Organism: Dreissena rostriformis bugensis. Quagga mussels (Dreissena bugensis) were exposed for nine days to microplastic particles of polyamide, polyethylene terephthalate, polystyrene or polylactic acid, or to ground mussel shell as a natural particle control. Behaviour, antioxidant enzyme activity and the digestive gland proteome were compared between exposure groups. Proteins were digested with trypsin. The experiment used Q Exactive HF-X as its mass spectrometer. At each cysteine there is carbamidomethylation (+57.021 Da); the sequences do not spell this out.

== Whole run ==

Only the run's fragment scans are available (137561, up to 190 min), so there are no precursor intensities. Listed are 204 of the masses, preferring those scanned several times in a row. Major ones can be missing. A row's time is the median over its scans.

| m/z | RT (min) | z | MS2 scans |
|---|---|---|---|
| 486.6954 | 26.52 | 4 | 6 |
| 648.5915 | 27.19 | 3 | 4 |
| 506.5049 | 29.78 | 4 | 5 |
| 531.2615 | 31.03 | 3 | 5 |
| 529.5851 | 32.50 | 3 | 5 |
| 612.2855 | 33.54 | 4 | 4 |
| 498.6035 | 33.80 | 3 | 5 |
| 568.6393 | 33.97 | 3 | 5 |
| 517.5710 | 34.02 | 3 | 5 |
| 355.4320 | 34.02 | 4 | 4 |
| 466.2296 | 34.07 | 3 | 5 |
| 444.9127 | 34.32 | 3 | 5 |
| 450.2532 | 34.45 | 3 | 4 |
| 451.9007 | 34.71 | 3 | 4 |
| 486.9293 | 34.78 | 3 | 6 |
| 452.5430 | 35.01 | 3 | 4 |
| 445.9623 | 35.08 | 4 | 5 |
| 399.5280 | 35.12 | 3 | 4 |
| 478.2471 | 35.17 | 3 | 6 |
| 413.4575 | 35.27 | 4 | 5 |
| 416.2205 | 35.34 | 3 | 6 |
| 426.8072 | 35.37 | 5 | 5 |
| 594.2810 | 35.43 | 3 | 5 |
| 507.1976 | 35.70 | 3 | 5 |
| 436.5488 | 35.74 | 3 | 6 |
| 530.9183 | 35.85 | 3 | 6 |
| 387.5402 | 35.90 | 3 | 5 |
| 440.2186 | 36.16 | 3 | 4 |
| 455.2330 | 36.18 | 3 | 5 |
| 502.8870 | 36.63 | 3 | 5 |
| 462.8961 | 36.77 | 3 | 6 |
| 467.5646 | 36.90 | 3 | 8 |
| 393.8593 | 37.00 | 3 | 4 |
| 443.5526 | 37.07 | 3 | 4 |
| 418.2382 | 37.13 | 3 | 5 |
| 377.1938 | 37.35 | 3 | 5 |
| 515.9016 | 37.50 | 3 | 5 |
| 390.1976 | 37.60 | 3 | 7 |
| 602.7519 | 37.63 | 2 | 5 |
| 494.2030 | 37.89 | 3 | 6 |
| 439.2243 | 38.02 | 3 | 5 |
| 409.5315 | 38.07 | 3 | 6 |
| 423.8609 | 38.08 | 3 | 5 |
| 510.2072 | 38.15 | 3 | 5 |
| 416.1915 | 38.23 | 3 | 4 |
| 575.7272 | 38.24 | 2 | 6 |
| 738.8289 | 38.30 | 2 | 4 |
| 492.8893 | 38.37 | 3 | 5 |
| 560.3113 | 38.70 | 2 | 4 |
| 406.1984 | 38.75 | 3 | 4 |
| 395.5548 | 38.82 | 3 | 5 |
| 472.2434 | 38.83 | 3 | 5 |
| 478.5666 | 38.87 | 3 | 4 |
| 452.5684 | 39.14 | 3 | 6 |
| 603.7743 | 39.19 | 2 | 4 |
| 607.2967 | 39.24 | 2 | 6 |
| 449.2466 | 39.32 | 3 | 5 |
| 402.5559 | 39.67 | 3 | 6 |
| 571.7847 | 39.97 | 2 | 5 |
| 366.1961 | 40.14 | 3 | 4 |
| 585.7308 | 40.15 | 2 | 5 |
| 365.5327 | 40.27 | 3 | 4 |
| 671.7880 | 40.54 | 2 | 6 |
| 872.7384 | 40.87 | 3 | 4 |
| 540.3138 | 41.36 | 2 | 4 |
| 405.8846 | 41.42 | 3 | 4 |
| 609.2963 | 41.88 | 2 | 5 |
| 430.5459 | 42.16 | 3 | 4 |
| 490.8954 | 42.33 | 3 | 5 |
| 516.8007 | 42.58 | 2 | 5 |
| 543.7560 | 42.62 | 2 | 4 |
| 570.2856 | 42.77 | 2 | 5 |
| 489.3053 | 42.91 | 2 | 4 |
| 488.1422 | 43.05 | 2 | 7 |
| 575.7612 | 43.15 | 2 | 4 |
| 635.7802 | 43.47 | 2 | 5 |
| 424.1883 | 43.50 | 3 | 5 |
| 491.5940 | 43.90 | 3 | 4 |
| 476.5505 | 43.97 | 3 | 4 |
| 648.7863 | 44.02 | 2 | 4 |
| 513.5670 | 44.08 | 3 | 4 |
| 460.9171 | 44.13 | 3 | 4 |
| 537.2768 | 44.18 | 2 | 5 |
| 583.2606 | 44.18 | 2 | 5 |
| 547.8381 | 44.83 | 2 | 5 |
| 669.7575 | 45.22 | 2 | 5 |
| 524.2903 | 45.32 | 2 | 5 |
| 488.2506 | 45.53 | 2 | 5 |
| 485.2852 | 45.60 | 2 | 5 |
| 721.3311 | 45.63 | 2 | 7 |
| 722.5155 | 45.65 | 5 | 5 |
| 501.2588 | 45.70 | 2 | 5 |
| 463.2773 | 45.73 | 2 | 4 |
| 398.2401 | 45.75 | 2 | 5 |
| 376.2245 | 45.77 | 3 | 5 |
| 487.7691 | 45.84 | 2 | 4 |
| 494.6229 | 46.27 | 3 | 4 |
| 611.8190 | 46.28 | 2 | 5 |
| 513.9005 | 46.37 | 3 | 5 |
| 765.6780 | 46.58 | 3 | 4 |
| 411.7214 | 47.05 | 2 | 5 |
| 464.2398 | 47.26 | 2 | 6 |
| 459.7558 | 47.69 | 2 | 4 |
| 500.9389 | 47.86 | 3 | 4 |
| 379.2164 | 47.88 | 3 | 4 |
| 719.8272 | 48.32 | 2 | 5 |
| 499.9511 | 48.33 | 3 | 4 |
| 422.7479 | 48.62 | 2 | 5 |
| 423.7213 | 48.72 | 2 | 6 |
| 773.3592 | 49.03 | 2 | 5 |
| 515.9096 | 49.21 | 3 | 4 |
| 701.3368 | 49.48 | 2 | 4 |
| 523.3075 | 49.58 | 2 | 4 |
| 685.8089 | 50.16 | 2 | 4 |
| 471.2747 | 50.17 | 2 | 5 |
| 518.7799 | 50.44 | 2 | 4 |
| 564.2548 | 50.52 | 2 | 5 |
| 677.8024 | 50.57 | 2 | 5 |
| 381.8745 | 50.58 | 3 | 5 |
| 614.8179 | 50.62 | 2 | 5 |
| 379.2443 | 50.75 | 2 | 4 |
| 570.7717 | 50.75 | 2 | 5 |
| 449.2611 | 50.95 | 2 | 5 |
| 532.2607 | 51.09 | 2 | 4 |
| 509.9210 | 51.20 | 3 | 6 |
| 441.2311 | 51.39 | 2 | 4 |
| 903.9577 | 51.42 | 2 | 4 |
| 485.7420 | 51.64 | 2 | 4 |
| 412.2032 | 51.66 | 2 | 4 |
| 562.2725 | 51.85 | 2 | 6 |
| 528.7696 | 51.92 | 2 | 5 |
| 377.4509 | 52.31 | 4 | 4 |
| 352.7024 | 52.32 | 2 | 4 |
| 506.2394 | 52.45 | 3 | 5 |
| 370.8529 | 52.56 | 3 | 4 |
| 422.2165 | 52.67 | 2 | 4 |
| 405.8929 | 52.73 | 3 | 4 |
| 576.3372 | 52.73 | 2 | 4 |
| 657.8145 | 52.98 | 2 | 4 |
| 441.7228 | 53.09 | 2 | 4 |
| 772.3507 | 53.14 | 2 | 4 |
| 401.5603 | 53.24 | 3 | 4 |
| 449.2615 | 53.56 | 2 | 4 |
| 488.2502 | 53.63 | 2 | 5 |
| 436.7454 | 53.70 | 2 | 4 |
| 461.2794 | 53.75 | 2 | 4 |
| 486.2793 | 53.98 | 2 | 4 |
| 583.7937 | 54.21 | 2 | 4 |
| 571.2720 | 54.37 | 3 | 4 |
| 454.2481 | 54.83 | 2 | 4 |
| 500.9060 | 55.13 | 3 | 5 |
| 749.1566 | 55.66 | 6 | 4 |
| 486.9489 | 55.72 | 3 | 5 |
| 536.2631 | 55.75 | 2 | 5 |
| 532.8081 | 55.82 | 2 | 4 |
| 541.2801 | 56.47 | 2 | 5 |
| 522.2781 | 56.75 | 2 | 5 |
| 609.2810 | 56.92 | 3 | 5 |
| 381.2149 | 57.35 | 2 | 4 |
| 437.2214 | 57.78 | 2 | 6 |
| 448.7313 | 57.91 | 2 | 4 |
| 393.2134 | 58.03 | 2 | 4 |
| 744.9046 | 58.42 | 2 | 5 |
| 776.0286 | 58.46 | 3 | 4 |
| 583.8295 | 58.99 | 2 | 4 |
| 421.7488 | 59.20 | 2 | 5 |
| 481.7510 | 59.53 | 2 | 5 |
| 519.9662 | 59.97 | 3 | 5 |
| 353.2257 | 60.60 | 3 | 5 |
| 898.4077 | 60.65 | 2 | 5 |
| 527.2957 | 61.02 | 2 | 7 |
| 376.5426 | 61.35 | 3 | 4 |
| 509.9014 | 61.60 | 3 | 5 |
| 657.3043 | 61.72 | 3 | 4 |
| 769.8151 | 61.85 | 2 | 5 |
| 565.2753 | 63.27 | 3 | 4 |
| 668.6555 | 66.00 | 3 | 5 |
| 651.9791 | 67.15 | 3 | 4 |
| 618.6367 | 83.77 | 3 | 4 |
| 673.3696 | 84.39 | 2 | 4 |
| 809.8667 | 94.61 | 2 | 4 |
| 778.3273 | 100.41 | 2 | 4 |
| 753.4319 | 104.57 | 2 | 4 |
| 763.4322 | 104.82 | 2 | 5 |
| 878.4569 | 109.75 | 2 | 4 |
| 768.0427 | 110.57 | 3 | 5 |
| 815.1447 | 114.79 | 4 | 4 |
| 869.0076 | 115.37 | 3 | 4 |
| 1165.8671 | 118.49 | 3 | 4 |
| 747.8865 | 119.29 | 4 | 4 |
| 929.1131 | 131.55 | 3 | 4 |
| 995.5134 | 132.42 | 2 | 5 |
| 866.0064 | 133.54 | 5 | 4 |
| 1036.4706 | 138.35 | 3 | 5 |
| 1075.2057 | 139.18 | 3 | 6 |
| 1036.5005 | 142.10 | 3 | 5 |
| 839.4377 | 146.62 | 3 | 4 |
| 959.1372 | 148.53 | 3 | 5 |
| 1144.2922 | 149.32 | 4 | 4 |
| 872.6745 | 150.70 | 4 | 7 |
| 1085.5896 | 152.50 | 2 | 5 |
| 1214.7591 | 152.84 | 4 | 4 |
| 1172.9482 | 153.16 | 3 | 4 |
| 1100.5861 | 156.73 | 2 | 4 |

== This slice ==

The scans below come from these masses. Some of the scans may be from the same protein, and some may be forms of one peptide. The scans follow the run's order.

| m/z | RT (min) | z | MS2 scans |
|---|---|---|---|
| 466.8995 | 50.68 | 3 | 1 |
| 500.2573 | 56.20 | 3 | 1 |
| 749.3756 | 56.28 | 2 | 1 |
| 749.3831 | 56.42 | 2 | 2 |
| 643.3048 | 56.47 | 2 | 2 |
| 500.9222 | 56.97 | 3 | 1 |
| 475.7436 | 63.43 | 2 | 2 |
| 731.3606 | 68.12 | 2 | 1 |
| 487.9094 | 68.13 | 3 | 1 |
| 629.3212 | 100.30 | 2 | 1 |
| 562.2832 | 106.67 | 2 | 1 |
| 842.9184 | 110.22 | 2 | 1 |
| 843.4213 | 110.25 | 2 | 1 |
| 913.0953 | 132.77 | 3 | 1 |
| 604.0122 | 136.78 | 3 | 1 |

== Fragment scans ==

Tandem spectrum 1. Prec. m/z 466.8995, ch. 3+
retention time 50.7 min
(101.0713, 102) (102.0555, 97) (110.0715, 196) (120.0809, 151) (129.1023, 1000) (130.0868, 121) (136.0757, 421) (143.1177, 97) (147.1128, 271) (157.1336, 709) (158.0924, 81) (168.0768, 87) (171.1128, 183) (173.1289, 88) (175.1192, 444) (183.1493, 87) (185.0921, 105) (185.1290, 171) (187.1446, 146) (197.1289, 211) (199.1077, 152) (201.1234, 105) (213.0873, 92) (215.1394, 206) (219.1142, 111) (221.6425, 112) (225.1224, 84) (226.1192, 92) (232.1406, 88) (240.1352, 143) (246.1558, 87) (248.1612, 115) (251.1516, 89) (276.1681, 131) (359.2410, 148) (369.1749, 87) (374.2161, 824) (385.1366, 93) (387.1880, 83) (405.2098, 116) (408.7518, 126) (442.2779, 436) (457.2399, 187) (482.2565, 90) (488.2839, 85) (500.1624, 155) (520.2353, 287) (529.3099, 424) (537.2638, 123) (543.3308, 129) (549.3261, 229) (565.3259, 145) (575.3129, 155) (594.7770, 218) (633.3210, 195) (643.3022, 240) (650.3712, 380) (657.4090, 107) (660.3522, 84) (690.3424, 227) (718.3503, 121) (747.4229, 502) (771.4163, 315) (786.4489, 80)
Leading candidate: LPDGDDEKSPIGR
How sure: 99%
From: TauD/TfdA-like domain-containing protein (DPMN_151640, A0A9D4J4F9, Dreissena polymorpha)
Assignments: 102.0555 = imm(E), 158.0924 = y_1-NH3, 175.1192 = y_1, 183.1493 = a_2, 221.6425 = y_4²⁺, 232.1406 = y_2, 442.2779 = y_4, 529.3099 = y_5, 537.2638 = y_10²⁺, 594.7770 = y_11²⁺, 643.3022 = y_12²⁺, 657.4090 = y_6, 786.4489 = y_7

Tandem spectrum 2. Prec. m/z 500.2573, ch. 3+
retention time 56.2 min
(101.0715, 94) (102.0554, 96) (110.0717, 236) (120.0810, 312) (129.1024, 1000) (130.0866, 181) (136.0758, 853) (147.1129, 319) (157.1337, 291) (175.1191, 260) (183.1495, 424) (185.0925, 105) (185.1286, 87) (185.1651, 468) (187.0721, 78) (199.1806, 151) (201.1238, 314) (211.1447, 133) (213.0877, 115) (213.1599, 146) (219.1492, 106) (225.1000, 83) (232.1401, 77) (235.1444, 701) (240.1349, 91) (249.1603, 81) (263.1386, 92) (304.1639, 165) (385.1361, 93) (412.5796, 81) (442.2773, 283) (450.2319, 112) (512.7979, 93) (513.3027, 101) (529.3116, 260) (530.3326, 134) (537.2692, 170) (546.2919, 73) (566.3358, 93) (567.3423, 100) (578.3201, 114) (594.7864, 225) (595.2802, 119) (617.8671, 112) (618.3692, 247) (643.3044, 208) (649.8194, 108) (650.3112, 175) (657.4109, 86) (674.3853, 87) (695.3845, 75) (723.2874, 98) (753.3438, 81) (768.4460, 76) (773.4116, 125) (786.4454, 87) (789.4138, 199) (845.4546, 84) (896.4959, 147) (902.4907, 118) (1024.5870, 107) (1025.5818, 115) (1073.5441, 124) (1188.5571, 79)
Leading candidate: VLPDGDDEKSPIGR with an M+1 precursor
How sure: 99%
From: TauD/TfdA-like domain-containing protein (DPMN_151640, A0A9D4J4F9, Dreissena polymorpha)
Assignments: 102.0554 = imm(E), 175.1191 = y_1, 185.1651 = a_2, 213.1599 = b_2, 232.1401 = y_2, 385.1361 = internal-PDGD, 442.2773 = y_4, 529.3116 = y_5, 537.2692 = y_10²⁺, 594.7864 = y_11²⁺, 643.3044 = y_12²⁺, 657.4109 = y_6, 768.4460 = y_7-H2O, 786.4454 = y_7, 1188.5571 = y_11

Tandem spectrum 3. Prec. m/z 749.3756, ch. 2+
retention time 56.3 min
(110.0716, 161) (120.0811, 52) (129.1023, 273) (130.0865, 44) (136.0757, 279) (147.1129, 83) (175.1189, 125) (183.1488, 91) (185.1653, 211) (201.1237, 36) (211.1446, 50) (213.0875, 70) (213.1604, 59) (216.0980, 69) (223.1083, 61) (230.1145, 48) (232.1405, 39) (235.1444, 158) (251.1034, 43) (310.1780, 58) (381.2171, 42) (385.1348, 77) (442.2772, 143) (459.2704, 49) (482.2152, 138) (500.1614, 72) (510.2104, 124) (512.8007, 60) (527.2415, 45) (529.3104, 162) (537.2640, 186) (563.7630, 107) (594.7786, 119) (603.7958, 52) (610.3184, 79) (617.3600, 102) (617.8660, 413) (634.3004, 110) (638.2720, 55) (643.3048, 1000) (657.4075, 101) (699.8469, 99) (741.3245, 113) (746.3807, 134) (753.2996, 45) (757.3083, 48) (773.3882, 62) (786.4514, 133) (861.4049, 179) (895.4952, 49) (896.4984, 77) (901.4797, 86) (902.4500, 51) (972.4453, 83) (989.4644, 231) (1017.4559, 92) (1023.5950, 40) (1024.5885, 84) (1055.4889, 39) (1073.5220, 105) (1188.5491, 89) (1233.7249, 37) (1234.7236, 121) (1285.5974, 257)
Relative to scan 1, this peptide measures about 99.06 Da heavier. Recurring here: that scan's y_2, y_4, y_5, y_6, y_7, y_10²⁺, y_11²⁺ and y_12²⁺.
Leading candidate: VLPDGDDEKSPIGR
How sure: 90%
From: TauD/TfdA-like domain-containing protein (DPMN_151640, A0A9D4J4F9, Dreissena polymorpha)
Assignments: 175.1189 = y_1, 183.1488 = internal-LP-CO, 185.1653 = a_2, 211.1446 = internal-LP, 213.0875 = internal-PD, 213.1604 = b_2, 232.1405 = y_2, 385.1348 = internal-PDGD, 442.2772 = y_4, 500.1614 = internal-PDGDD, 529.3104 = y_5, 537.2640 = y_10²⁺, 594.7786 = y_11²⁺, 634.3004 = y_12-H2O²⁺, 643.3048 = y_12²⁺, 657.4075 = y_6, 699.8469 = y_13²⁺, 786.4514 = y_7, 901.4797 = y_8, 1073.5220 = y_10, 1188.5491 = y_11, 1285.5974 = y_12

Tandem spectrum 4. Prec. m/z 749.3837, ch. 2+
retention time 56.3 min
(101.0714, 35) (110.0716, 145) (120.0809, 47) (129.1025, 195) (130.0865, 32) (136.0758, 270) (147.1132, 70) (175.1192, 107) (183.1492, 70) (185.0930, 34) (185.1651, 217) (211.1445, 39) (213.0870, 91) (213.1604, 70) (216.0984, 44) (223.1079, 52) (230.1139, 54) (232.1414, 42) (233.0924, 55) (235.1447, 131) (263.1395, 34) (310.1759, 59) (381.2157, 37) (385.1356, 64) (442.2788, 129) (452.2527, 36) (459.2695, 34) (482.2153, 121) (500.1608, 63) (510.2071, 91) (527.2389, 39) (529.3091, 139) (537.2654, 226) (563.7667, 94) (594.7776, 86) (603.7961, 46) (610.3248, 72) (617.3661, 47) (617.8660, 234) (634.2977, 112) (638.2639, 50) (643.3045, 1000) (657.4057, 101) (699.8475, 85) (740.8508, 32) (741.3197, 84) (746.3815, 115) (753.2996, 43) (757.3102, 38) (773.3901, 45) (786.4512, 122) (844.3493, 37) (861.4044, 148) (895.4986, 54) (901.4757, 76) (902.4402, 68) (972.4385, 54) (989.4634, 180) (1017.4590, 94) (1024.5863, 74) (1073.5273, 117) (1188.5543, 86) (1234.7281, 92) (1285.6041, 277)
Same precursor as scan 3 and at about the same time. The peaks in common include scan 3's y_8, y_10, y_10²⁺, y_11, y_11²⁺, y_12, y_12²⁺ and y_13²⁺.
Leading candidate: VLPDGDDEKSPIGR
How sure: 99%
From: TauD/TfdA-like domain-containing protein (DPMN_151640, A0A9D4J4F9, Dreissena polymorpha)
Assignments: 175.1192 = y_1, 183.1492 = internal-LP-CO, 185.0930 = internal-SP, 185.1651 = a_2, 211.1445 = internal-LP, 213.0870 = internal-PD, 213.1604 = b_2, 232.1414 = y_2, 385.1356 = internal-PDGD, 442.2788 = y_4, 500.1608 = internal-PDGDD, 529.3091 = y_5, 537.2654 = y_10²⁺, 594.7776 = y_11²⁺, 634.2977 = y_12-H2O²⁺, 643.3045 = y_12²⁺, 657.4057 = y_6, 699.8475 = y_13²⁺, 786.4512 = y_7, 901.4757 = y_8, 1073.5273 = y_10, 1188.5543 = y_11, 1285.6041 = y_12
Probable second peptide in the scan: YSTQDEYGTAAYK (2+, m/z 748.83): 147.1132 = y_1, 310.1759 = y_2, 381.2157 = y_3, 452.2527 = y_4, 610.3248 = y_6, 1017.4590 = y_9

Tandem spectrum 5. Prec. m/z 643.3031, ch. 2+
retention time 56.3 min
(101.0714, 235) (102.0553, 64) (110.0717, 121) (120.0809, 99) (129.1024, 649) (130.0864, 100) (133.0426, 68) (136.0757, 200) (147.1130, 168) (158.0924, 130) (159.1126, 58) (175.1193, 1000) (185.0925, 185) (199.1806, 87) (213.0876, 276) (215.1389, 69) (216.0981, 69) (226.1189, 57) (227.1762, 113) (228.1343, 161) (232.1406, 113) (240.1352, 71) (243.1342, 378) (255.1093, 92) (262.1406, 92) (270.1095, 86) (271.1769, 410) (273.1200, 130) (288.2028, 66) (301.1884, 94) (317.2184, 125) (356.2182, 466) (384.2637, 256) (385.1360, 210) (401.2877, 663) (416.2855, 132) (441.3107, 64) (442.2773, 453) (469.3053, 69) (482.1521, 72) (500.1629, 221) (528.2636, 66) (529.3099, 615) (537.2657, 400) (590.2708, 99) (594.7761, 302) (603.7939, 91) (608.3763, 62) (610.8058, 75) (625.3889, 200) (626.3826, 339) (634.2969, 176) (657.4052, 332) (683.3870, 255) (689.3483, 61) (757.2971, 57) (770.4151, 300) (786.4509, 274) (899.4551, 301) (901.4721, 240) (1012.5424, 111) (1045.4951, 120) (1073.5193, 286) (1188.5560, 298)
Against scan 1, this peptide measures about 113.09 Da lighter. Shared peaks include that scan's y_1, y_2, y_4, y_5, y_6, y_7, y_10²⁺ and y_11²⁺.
Leading candidate: PDGDDEKSPIGR
How sure: 99%
From: TauD/TfdA-like domain-containing protein (DPMN_151640, A0A9D4J4F9, Dreissena polymorpha)
Assignments: 102.0553 = imm(E), 158.0924 = y_1-NH3, 175.1193 = y_1, 185.0925 = a_2, 213.0876 = b_2, 232.1406 = y_2, 270.1095 = b_3, 385.1360 = b_4, 442.2773 = y_4, 482.1521 = b_5-H2O, 500.1629 = b_5, 528.2636 = y_10-H2O²⁺, 529.3099 = y_5, 537.2657 = y_10²⁺, 594.7761 = y_11²⁺, 634.2969 = parent-H2O²⁺, 657.4052 = y_6, 757.2971 = b_7, 786.4509 = y_7, 901.4721 = y_8, 1073.5193 = y_10, 1188.5560 = y_11

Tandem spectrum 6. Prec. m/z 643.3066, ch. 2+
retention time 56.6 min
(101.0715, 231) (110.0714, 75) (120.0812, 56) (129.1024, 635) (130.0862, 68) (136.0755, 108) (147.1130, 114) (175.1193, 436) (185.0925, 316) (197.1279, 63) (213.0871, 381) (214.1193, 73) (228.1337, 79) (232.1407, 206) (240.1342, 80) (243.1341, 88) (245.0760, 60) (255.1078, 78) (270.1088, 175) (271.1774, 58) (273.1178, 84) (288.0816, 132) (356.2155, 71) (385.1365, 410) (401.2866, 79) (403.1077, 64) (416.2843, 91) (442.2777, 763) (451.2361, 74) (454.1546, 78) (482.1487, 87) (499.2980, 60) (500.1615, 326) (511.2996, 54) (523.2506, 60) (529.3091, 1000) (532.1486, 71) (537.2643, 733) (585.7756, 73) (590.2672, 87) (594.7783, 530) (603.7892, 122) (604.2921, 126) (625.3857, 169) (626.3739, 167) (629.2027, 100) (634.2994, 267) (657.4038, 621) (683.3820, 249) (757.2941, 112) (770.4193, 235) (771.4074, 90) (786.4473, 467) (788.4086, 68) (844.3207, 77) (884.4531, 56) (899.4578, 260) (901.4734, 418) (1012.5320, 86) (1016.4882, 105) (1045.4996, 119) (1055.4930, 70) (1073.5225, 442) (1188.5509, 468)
The same precursor as scan 5 and at about the same time. Shared peaks include that scan's y_5, y_6, y_7, y_8, y_10, y_10²⁺, y_11 and y_11²⁺.
Leading candidate: PDGDDEKSPIGR
How sure: 99%
From: TauD/TfdA-like domain-containing protein (DPMN_151640, A0A9D4J4F9, Dreissena polymorpha)
Assignments: 175.1193 = y_1, 185.0925 = a_2, 213.0871 = b_2, 232.1407 = y_2, 245.0760 = internal-DE, 270.1088 = b_3, 288.0816 = internal-DGD, 385.1365 = b_4, 403.1077 = internal-DGDD, 442.2777 = y_4, 451.2361 = y_8²⁺, 482.1487 = b_5-H2O, 500.1615 = b_5, 511.2996 = y_5-H2O, 529.3091 = y_5, 537.2643 = y_10²⁺, 585.7756 = y_11-H2O²⁺, 594.7783 = y_11²⁺, 629.2027 = b_6, 634.2994 = parent-H2O²⁺, 657.4038 = y_6, 757.2941 = b_7, 786.4473 = y_7, 884.4531 = y_8-NH3, 901.4734 = y_8, 1073.5225 = y_10, 1188.5509 = y_11

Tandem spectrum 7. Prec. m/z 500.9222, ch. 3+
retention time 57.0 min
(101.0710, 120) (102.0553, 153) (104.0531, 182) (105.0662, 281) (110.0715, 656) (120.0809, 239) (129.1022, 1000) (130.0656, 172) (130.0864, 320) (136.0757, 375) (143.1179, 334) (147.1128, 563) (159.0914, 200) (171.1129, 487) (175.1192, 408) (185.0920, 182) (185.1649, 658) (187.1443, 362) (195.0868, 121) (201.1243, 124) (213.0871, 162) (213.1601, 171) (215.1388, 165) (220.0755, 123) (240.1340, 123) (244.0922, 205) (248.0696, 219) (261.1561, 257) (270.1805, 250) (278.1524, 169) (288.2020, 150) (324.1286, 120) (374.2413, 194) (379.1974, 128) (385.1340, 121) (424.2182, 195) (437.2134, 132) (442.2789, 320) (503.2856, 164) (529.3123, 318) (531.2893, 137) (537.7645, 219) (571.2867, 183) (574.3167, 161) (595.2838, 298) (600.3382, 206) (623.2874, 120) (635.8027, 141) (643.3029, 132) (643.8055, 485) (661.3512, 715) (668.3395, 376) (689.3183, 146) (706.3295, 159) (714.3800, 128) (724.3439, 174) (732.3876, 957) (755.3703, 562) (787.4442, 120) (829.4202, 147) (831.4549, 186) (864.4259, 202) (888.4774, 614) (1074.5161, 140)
Leading candidate: VLPDGDDEKSPIGR with an M+3 precursor
How sure: 50%
From: TauD/TfdA-like domain-containing protein (DPMN_151640, A0A9D4J4F9, Dreissena polymorpha), if the peptide is right
Assignments: 102.0553 = imm(E), 175.1192 = y_1, 185.1649 = a_2, 213.1601 = b_2, 442.2789 = y_4, 529.3123 = y_5, 643.3029 = y_12²⁺, 643.8055 = y_12²⁺ 13C

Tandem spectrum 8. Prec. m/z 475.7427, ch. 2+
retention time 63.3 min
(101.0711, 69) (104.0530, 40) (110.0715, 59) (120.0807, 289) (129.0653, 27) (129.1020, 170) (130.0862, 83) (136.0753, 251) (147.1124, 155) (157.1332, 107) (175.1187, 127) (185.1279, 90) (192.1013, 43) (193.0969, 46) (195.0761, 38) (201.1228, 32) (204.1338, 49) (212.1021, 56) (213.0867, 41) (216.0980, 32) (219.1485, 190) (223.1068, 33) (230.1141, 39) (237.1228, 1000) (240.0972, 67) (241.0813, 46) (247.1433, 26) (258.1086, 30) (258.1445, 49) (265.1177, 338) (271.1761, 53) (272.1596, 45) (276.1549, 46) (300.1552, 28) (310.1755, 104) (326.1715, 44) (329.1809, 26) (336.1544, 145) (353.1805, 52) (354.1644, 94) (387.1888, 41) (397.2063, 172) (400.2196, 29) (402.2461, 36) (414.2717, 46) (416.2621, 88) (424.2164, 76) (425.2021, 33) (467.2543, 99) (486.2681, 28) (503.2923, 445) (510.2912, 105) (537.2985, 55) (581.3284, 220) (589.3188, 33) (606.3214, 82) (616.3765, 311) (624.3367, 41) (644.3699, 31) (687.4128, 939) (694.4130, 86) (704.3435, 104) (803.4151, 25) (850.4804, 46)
Leading candidate: FVDALEEK
How sure: 90%
From: TauD/TfdA-like domain-containing protein (DPMN_151640, A0A9D4J4F9, Dreissena polymorpha)
Assignments: 120.0807 = imm(F), 129.1020 = y_1-H2O, 130.0862 = y_1-NH3, 147.1124 = y_1, 219.1485 = a_2, 247.1433 = b_2, 258.1445 = y_2-H2O, 276.1549 = y_2, 387.1888 = y_3-H2O, 589.3188 = y_5, 704.3435 = y_6, 803.4151 = y_7

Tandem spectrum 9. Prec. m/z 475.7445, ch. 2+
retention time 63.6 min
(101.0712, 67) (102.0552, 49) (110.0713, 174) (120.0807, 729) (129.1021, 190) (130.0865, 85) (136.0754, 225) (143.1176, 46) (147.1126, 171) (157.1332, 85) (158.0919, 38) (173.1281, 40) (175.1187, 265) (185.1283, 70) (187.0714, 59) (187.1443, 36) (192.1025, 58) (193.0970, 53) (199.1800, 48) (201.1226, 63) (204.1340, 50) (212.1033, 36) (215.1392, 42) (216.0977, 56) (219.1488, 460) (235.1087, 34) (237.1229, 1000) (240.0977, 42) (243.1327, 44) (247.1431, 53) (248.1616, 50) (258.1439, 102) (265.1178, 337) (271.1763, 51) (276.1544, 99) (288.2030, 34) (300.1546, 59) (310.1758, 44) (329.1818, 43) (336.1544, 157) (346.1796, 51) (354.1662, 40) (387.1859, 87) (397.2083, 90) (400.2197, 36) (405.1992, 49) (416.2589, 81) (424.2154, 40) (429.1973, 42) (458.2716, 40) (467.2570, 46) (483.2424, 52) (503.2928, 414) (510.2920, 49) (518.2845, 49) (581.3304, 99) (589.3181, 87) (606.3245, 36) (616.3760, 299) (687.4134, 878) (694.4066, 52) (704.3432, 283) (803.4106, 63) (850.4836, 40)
Same precursor as scan 8 and at about the same time. The peaks in common include that scan's b_2, y_1, y_2, y_5, y_6 and y_7.
Leading candidate: FVDALEEK
How sure: 99%
From: TauD/TfdA-like domain-containing protein (DPMN_151640, A0A9D4J4F9, Dreissena polymorpha)
Assignments: 102.0552 = imm(E), 120.0807 = imm(F), 129.1021 = y_1-H2O, 130.0865 = y_1-NH3, 147.1126 = y_1, 219.1488 = a_2, 247.1431 = b_2, 258.1439 = y_2-H2O, 276.1544 = y_2, 300.1546 = internal-DAL, 387.1859 = y_3-H2O, 405.1992 = y_3, 429.1973 = internal-DALE, 518.2845 = y_4, 589.3181 = y_5, 704.3432 = y_6, 803.4106 = y_7

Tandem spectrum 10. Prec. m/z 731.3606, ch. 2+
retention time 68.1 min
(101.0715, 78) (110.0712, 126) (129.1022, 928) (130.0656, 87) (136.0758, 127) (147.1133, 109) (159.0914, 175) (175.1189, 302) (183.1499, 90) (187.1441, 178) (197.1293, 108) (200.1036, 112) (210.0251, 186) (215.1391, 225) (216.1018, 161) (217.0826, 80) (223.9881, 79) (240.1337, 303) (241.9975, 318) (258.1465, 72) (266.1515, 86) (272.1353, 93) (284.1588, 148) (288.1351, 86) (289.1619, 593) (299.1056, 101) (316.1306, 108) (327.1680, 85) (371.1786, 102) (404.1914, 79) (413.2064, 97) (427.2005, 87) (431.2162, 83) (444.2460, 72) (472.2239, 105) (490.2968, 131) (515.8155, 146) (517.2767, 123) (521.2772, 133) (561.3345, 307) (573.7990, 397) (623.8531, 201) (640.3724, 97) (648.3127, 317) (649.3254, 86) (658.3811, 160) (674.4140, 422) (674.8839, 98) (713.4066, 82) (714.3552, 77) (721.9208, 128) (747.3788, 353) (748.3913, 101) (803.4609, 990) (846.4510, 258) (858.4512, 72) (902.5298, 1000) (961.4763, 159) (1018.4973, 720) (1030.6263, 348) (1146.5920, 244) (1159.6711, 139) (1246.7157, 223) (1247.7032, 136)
Leading candidate: WEKGDVVMIDNR
How sure: 99%
From: TauD/TfdA-like domain-containing protein (DPMN_151640, A0A9D4J4F9, Dreissena polymorpha)
Assignments: 159.0914 = imm(W), 175.1189 = y_1, 272.1353 = y_2-NH3, 288.1351 = a_2, 289.1619 = y_2, 316.1306 = b_2, 404.1914 = y_3, 427.2005 = b_3-NH3, 517.2767 = y_4, 573.7990 = y_10²⁺, 648.3127 = y_5, 747.3788 = y_6, 846.4510 = y_7, 961.4763 = y_8, 1018.4973 = y_9, 1146.5920 = y_10

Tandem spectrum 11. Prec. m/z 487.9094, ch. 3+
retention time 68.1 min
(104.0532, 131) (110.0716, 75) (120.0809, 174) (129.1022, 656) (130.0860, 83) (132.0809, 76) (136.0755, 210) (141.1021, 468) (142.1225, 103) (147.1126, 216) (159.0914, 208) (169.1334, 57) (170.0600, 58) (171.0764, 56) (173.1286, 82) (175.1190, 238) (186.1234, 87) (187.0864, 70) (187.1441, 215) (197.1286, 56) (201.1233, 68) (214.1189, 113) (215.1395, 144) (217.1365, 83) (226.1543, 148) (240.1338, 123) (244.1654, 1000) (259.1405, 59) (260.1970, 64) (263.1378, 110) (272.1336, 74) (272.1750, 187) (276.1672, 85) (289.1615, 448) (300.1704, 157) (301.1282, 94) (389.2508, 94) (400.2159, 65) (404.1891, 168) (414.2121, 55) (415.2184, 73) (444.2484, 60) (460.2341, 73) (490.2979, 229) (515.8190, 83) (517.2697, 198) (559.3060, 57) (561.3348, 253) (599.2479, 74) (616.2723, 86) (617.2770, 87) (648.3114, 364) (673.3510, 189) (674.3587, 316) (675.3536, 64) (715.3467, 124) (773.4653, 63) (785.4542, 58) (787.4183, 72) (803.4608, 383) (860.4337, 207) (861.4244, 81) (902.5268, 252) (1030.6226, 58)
The same neutral mass as scan 10, in a different charge state and at about the same time. Shared peaks include scan 10's y_1, y_2, y_3, y_4 and y_5.
Leading candidate: WEKGDVVMIDNR
How sure: 99%
From: TauD/TfdA-like domain-containing protein (DPMN_151640, A0A9D4J4F9, Dreissena polymorpha)
Assignments: 104.0532 = imm(M), 159.0914 = imm(W), 175.1190 = y_1, 259.1405 = y_4²⁺, 272.1336 = y_2-NH3, 289.1615 = y_2, 400.2159 = internal-KGDV, 404.1891 = y_3, 415.2184 = y_7-NH3²⁺, 517.2697 = y_4, 599.2479 = b_5-NH3, 616.2723 = b_5, 648.3114 = y_5, 715.3467 = b_6

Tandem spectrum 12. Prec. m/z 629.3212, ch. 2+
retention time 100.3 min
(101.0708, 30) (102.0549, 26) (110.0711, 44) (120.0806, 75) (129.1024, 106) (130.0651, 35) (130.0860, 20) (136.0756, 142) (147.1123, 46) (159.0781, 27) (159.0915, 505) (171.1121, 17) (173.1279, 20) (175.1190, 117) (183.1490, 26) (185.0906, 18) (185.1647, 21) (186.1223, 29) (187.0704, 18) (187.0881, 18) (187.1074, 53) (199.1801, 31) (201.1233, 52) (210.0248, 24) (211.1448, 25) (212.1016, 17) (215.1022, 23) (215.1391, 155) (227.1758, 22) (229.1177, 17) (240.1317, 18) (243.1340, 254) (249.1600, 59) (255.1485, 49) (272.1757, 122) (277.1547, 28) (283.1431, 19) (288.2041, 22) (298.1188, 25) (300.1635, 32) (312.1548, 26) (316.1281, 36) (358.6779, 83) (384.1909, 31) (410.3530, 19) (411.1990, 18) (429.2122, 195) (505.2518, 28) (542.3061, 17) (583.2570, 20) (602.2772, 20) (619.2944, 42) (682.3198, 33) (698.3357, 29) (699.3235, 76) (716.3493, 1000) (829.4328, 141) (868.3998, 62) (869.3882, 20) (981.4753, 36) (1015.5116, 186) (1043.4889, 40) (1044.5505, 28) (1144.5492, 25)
Leading candidate: IEWLPNGCLR
How sure: 99%
From: TauD/TfdA-like domain-containing protein (DPMN_151640, A0A9D4J4F9, Dreissena polymorpha)
Assignments: 102.0549 = imm(E), 159.0915 = imm(W), 175.1190 = y_1, 183.1490 = internal-LP-CO, 211.1448 = internal-LP, 212.1016 = internal-PN, 215.1391 = a_2, 243.1340 = b_2, 288.2041 = y_2, 298.1188 = internal-EW-H2O, 316.1281 = internal-EW, 358.6779 = y_6²⁺, 411.1990 = b_3-H2O, 429.2122 = b_3, 505.2518 = y_4, 542.3061 = b_4, 602.2772 = y_5-NH3, 619.2944 = y_5, 699.3235 = y_6-NH3, 716.3493 = y_6, 829.4328 = y_7, 1015.5116 = y_8, 1144.5492 = y_9

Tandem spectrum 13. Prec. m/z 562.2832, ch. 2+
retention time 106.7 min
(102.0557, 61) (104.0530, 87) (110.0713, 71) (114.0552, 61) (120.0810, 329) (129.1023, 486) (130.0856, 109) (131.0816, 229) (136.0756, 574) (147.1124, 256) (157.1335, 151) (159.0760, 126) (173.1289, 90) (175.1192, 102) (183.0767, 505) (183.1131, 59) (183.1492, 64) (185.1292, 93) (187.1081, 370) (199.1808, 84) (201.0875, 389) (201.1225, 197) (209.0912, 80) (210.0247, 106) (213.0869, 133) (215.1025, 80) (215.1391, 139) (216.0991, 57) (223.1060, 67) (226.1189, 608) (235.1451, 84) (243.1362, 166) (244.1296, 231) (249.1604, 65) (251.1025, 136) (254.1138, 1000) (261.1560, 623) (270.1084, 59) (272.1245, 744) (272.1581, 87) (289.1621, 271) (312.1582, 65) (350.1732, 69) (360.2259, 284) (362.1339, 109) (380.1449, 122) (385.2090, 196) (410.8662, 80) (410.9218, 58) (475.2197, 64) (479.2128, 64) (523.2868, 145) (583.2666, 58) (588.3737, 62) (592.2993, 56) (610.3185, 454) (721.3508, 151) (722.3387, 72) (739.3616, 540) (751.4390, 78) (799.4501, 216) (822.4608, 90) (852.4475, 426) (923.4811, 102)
Leading candidate: [+42.0106]-ASALESYVNK
How sure: 99%
From: U6 snRNA-associated Sm-like protein LSm8 (LSM8, A0A9D4MSL2, Dreissena polymorpha)
Assignments: 102.0557 = imm(E), 114.0552 = b_1, 129.1023 = y_1-H2O, 130.0856 = y_1-NH3, 131.0816 = internal-SA-CO, 136.0756 = imm(Y), 147.1124 = y_1, 157.1335 = internal-AL-CO, 159.0760 = internal-SA, 183.0767 = b_2-H2O, 185.1292 = internal-AL, 201.0875 = b_2, 215.1391 = internal-LE-CO, 223.1060 = internal-SY-CO, 243.1362 = internal-LE, 244.1296 = a_3, 251.1025 = internal-SY, 254.1138 = b_3-H2O, 261.1560 = y_2, 272.1245 = b_3, 350.1732 = internal-SYV, 360.2259 = y_3, 362.1339 = internal-ESY-H2O, 380.1449 = internal-ESY, 385.2090 = b_4, 479.2128 = internal-ESYV, 523.2868 = y_4, 583.2666 = b_6-H2O, 610.3185 = y_5, 721.3508 = y_6-H2O, 722.3387 = y_6-NH3, 739.3616 = y_6, 852.4475 = y_7, 923.4811 = y_8

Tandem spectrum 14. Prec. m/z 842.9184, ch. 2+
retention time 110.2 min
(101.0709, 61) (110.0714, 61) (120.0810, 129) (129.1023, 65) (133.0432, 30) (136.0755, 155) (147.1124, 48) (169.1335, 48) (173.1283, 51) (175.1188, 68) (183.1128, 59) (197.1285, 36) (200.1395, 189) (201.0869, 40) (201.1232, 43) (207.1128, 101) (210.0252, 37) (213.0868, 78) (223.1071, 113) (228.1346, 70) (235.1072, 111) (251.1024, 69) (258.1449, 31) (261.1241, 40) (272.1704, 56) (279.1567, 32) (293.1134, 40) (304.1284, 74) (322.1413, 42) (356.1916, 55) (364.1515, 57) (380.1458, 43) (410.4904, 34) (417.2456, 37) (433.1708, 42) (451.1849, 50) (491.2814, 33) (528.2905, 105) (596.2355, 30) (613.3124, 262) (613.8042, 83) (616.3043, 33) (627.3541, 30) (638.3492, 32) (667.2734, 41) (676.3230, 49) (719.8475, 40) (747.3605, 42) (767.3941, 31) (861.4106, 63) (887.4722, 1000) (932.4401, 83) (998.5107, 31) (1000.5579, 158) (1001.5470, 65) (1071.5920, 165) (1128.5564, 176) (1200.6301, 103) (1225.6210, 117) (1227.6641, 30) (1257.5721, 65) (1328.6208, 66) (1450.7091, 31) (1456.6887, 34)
Leading candidate: SFSYEALPYVGGAAPR
How sure: 99%
From: TauD/TfdA-like domain-containing protein (DPMN_151640, A0A9D4J4F9, Dreissena polymorpha)
Assignments: 120.0810 = imm(F), 136.0755 = imm(Y), 175.1188 = y_1, 201.0869 = internal-EA, 207.1128 = a_2, 223.1071 = internal-SY-CO, 235.1072 = b_2, 251.1024 = internal-SY, 261.1241 = internal-PY, 272.1704 = y_2, 293.1134 = internal-YE, 304.1284 = b_3-H2O, 322.1413 = b_3, 364.1515 = internal-YEA, 380.1458 = internal-SYE, 451.1849 = internal-SYEA, 528.2905 = y_6, 596.2355 = b_5-H2O, 627.3541 = y_7, 667.2734 = b_6-H2O, 887.4722 = y_9, 1000.5579 = y_10, 1071.5920 = y_11, 1200.6301 = y_12, 1450.7091 = y_14

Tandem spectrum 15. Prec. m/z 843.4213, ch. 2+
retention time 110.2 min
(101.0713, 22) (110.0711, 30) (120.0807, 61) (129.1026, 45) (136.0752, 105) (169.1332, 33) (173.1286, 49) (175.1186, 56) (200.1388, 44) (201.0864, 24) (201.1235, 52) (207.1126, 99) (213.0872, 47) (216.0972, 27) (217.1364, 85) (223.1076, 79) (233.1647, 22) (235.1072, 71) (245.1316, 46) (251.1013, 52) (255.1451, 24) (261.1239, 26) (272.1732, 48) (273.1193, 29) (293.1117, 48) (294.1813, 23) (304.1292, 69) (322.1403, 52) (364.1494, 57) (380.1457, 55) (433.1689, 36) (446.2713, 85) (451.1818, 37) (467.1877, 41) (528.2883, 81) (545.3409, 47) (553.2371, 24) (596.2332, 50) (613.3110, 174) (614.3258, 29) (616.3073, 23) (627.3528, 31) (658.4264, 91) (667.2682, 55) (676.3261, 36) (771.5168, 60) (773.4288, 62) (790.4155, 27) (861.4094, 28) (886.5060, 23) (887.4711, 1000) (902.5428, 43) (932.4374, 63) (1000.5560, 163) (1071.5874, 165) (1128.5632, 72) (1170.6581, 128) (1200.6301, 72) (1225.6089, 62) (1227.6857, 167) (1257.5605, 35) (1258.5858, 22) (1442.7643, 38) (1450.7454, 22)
Leading candidate: SFSYEALPYVGGAAPR with an M+1 precursor
How sure: 99%
From: TauD/TfdA-like domain-containing protein (DPMN_151640, A0A9D4J4F9, Dreissena polymorpha)
Assignments: 120.0807 = imm(F), 136.0752 = imm(Y), 175.1186 = y_1, 201.0864 = internal-EA, 207.1126 = a_2, 223.1076 = internal-SY-CO, 235.1072 = b_2, 251.1013 = internal-SY, 255.1451 = y_2-NH3, 261.1239 = internal-PY, 272.1732 = y_2, 293.1117 = internal-YE, 304.1292 = b_3-H2O, 322.1403 = b_3, 364.1494 = internal-YEA, 380.1457 = internal-SYE, 451.1818 = internal-SYEA, 467.1877 = b_4-H2O, 528.2883 = y_6, 596.2332 = b_5-H2O, 627.3528 = y_7, 667.2682 = b_6-H2O, 790.4155 = y_8, 887.4711 = y_9, 1000.5560 = y_10, 1071.5874 = y_11, 1200.6301 = y_12, 1450.7454 = y_14

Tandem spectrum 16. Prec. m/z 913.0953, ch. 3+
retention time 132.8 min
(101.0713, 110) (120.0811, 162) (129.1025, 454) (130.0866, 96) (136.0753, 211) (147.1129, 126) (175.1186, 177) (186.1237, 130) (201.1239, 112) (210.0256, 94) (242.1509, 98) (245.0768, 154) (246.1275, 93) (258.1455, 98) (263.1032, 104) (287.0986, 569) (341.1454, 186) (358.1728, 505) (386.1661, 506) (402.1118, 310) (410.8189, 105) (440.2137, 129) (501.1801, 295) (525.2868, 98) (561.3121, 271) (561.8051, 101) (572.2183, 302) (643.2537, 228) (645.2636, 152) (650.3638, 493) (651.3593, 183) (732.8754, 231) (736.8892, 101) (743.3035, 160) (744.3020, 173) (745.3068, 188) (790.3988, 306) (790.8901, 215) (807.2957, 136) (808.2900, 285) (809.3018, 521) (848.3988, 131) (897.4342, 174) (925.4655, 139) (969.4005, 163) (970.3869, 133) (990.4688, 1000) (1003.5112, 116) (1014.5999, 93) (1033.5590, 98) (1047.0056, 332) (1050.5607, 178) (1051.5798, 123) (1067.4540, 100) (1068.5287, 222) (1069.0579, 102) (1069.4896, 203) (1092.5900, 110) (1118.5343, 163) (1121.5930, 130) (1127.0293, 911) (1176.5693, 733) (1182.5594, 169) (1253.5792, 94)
Leading candidate: GDNVVCIGEVDDEVDRSLDFTNIR
How sure: 90%
From: U6 snRNA-associated Sm-like protein LSm8 (LSM8, A0A9D4MSL2, Dreissena polymorpha)
Assignments: 120.0811 = imm(F), 175.1186 = y_1, 201.1239 = internal-SL, 245.0768 = internal-DE, 263.1032 = internal-DF, 287.0986 = b_3, 358.1728 = a_4, 386.1661 = b_4, 561.3121 = y_9²⁺, 645.2636 = b_6, 650.3638 = y_5, 732.8754 = y_12²⁺, 790.3988 = y_13²⁺, 897.4342 = y_15²⁺, 990.4688 = y_17²⁺, 1047.0056 = y_18²⁺, 1118.5343 = y_19-NH3²⁺, 1121.5930 = y_9, 1127.0293 = y_19²⁺, 1176.5693 = y_20²⁺

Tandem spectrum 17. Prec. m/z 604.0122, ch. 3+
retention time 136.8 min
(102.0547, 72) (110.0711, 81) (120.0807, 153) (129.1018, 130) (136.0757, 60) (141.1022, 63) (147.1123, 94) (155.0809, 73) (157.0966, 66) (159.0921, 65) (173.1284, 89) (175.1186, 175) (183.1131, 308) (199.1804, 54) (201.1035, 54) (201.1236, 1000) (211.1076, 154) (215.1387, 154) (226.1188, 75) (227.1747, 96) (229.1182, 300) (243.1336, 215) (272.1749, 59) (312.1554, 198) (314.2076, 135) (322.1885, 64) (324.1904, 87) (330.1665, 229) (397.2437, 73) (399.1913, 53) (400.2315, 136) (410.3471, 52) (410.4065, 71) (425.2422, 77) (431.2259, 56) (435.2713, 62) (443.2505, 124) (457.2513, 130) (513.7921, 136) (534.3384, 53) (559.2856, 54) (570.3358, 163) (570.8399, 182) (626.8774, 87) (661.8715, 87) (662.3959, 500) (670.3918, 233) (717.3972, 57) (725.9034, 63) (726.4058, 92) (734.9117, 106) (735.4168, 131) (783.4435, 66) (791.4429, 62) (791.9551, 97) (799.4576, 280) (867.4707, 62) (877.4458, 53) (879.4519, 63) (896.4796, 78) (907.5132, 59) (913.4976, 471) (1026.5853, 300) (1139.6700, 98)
Leading candidate: EVIESLLLNHGAVLFR
How sure: 99%
From: TauD/TfdA-like domain-containing protein (DPMN_151640, A0A9D4J4F9, Dreissena polymorpha)
Assignments: 102.0547 = a_1, 110.0711 = imm(H), 120.0807 = imm(F), 175.1186 = y_1, 199.1804 = internal-LL-CO, 201.1236 = a_2, 211.1076 = b_2-H2O, 215.1387 = internal-IE-CO, 227.1747 = internal-LL, 229.1182 = b_2, 243.1336 = internal-IE, 312.1554 = internal-IES-H2O, 314.2076 = a_3, 322.1885 = y_2, 324.1904 = b_3-H2O, 330.1665 = internal-IES, 400.2315 = y_7²⁺, 435.2713 = y_3, 443.2505 = internal-IESL, 457.2513 = y_8²⁺, 513.7921 = y_9²⁺, 534.3384 = y_4, 570.3358 = y_10²⁺, 570.8399 = y_10²⁺ 13C, 626.8774 = y_11²⁺, 661.8715 = y_12-NH3²⁺, 662.3959 = y_6, 670.3918 = y_12²⁺, 725.9034 = y_13-H2O²⁺, 726.4058 = y_13-NH3²⁺, 734.9117 = y_13²⁺, 735.4168 = y_13²⁺ 13C, 799.4576 = y_7, 896.4796 = y_8-NH3, 913.4976 = y_8, 1026.5853 = y_9, 1139.6700 = y_10

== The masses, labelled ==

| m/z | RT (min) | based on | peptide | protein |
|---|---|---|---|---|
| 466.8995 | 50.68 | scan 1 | LPDGDDEKSPIGR | TauD/TfdA-like domain-containing protein (A0A9D4J4F9) |
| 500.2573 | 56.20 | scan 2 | VLPDGDDEKSPIGR with an M+1 precursor | TauD/TfdA-like domain-containing protein (A0A9D4J4F9) |
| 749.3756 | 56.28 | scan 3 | VLPDGDDEKSPIGR | TauD/TfdA-like domain-containing protein (A0A9D4J4F9) |
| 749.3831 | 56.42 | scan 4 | VLPDGDDEKSPIGR | TauD/TfdA-like domain-containing protein (A0A9D4J4F9) |
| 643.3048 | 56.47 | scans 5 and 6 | PDGDDEKSPIGR | TauD/TfdA-like domain-containing protein (A0A9D4J4F9) |
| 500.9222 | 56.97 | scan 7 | VLPDGDDEKSPIGR with an M+3 precursor (uncertain) | TauD/TfdA-like domain-containing protein (A0A9D4J4F9), if the peptide is right |
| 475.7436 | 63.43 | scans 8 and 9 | FVDALEEK | TauD/TfdA-like domain-containing protein (A0A9D4J4F9) |
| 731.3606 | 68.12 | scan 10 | WEKGDVVMIDNR | TauD/TfdA-like domain-containing protein (A0A9D4J4F9) |
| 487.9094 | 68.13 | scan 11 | WEKGDVVMIDNR | TauD/TfdA-like domain-containing protein (A0A9D4J4F9) |
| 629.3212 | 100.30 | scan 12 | IEWLPNGCLR | TauD/TfdA-like domain-containing protein (A0A9D4J4F9) |
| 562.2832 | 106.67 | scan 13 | [+42.0106]-ASALESYVNK | LSM8 |
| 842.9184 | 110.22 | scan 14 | SFSYEALPYVGGAAPR | TauD/TfdA-like domain-containing protein (A0A9D4J4F9) |
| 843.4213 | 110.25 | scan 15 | SFSYEALPYVGGAAPR with an M+1 precursor | TauD/TfdA-like domain-containing protein (A0A9D4J4F9) |
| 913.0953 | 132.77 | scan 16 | GDNVVCIGEVDDEVDRSLDFTNIR | LSM8 |
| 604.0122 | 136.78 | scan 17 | EVIESLLLNHGAVLFR | TauD/TfdA-like domain-containing protein (A0A9D4J4F9) |

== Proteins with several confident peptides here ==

- Scans 1, 2, 3, 4, 5, 6, 8, 9, 10, 11, 12, 14, 15 and 17: 8 peptides of TauD/TfdA-like domain-containing protein (DPMN_151640, A0A9D4J4F9, Dreissena polymorpha). These scans cover residues 58-73, 89-104, 172-179, 186-199, 224-233 and 304-315 of its 336 residues. Scan 7 may belong here too.
- Scans 13 and 16: 2 peptides of U6 snRNA-associated Sm-like protein LSm8 (LSM8, A0A9D4MSL2, Dreissena polymorpha). These scans cover residues 2-11 and 64-87 of its 96 residues.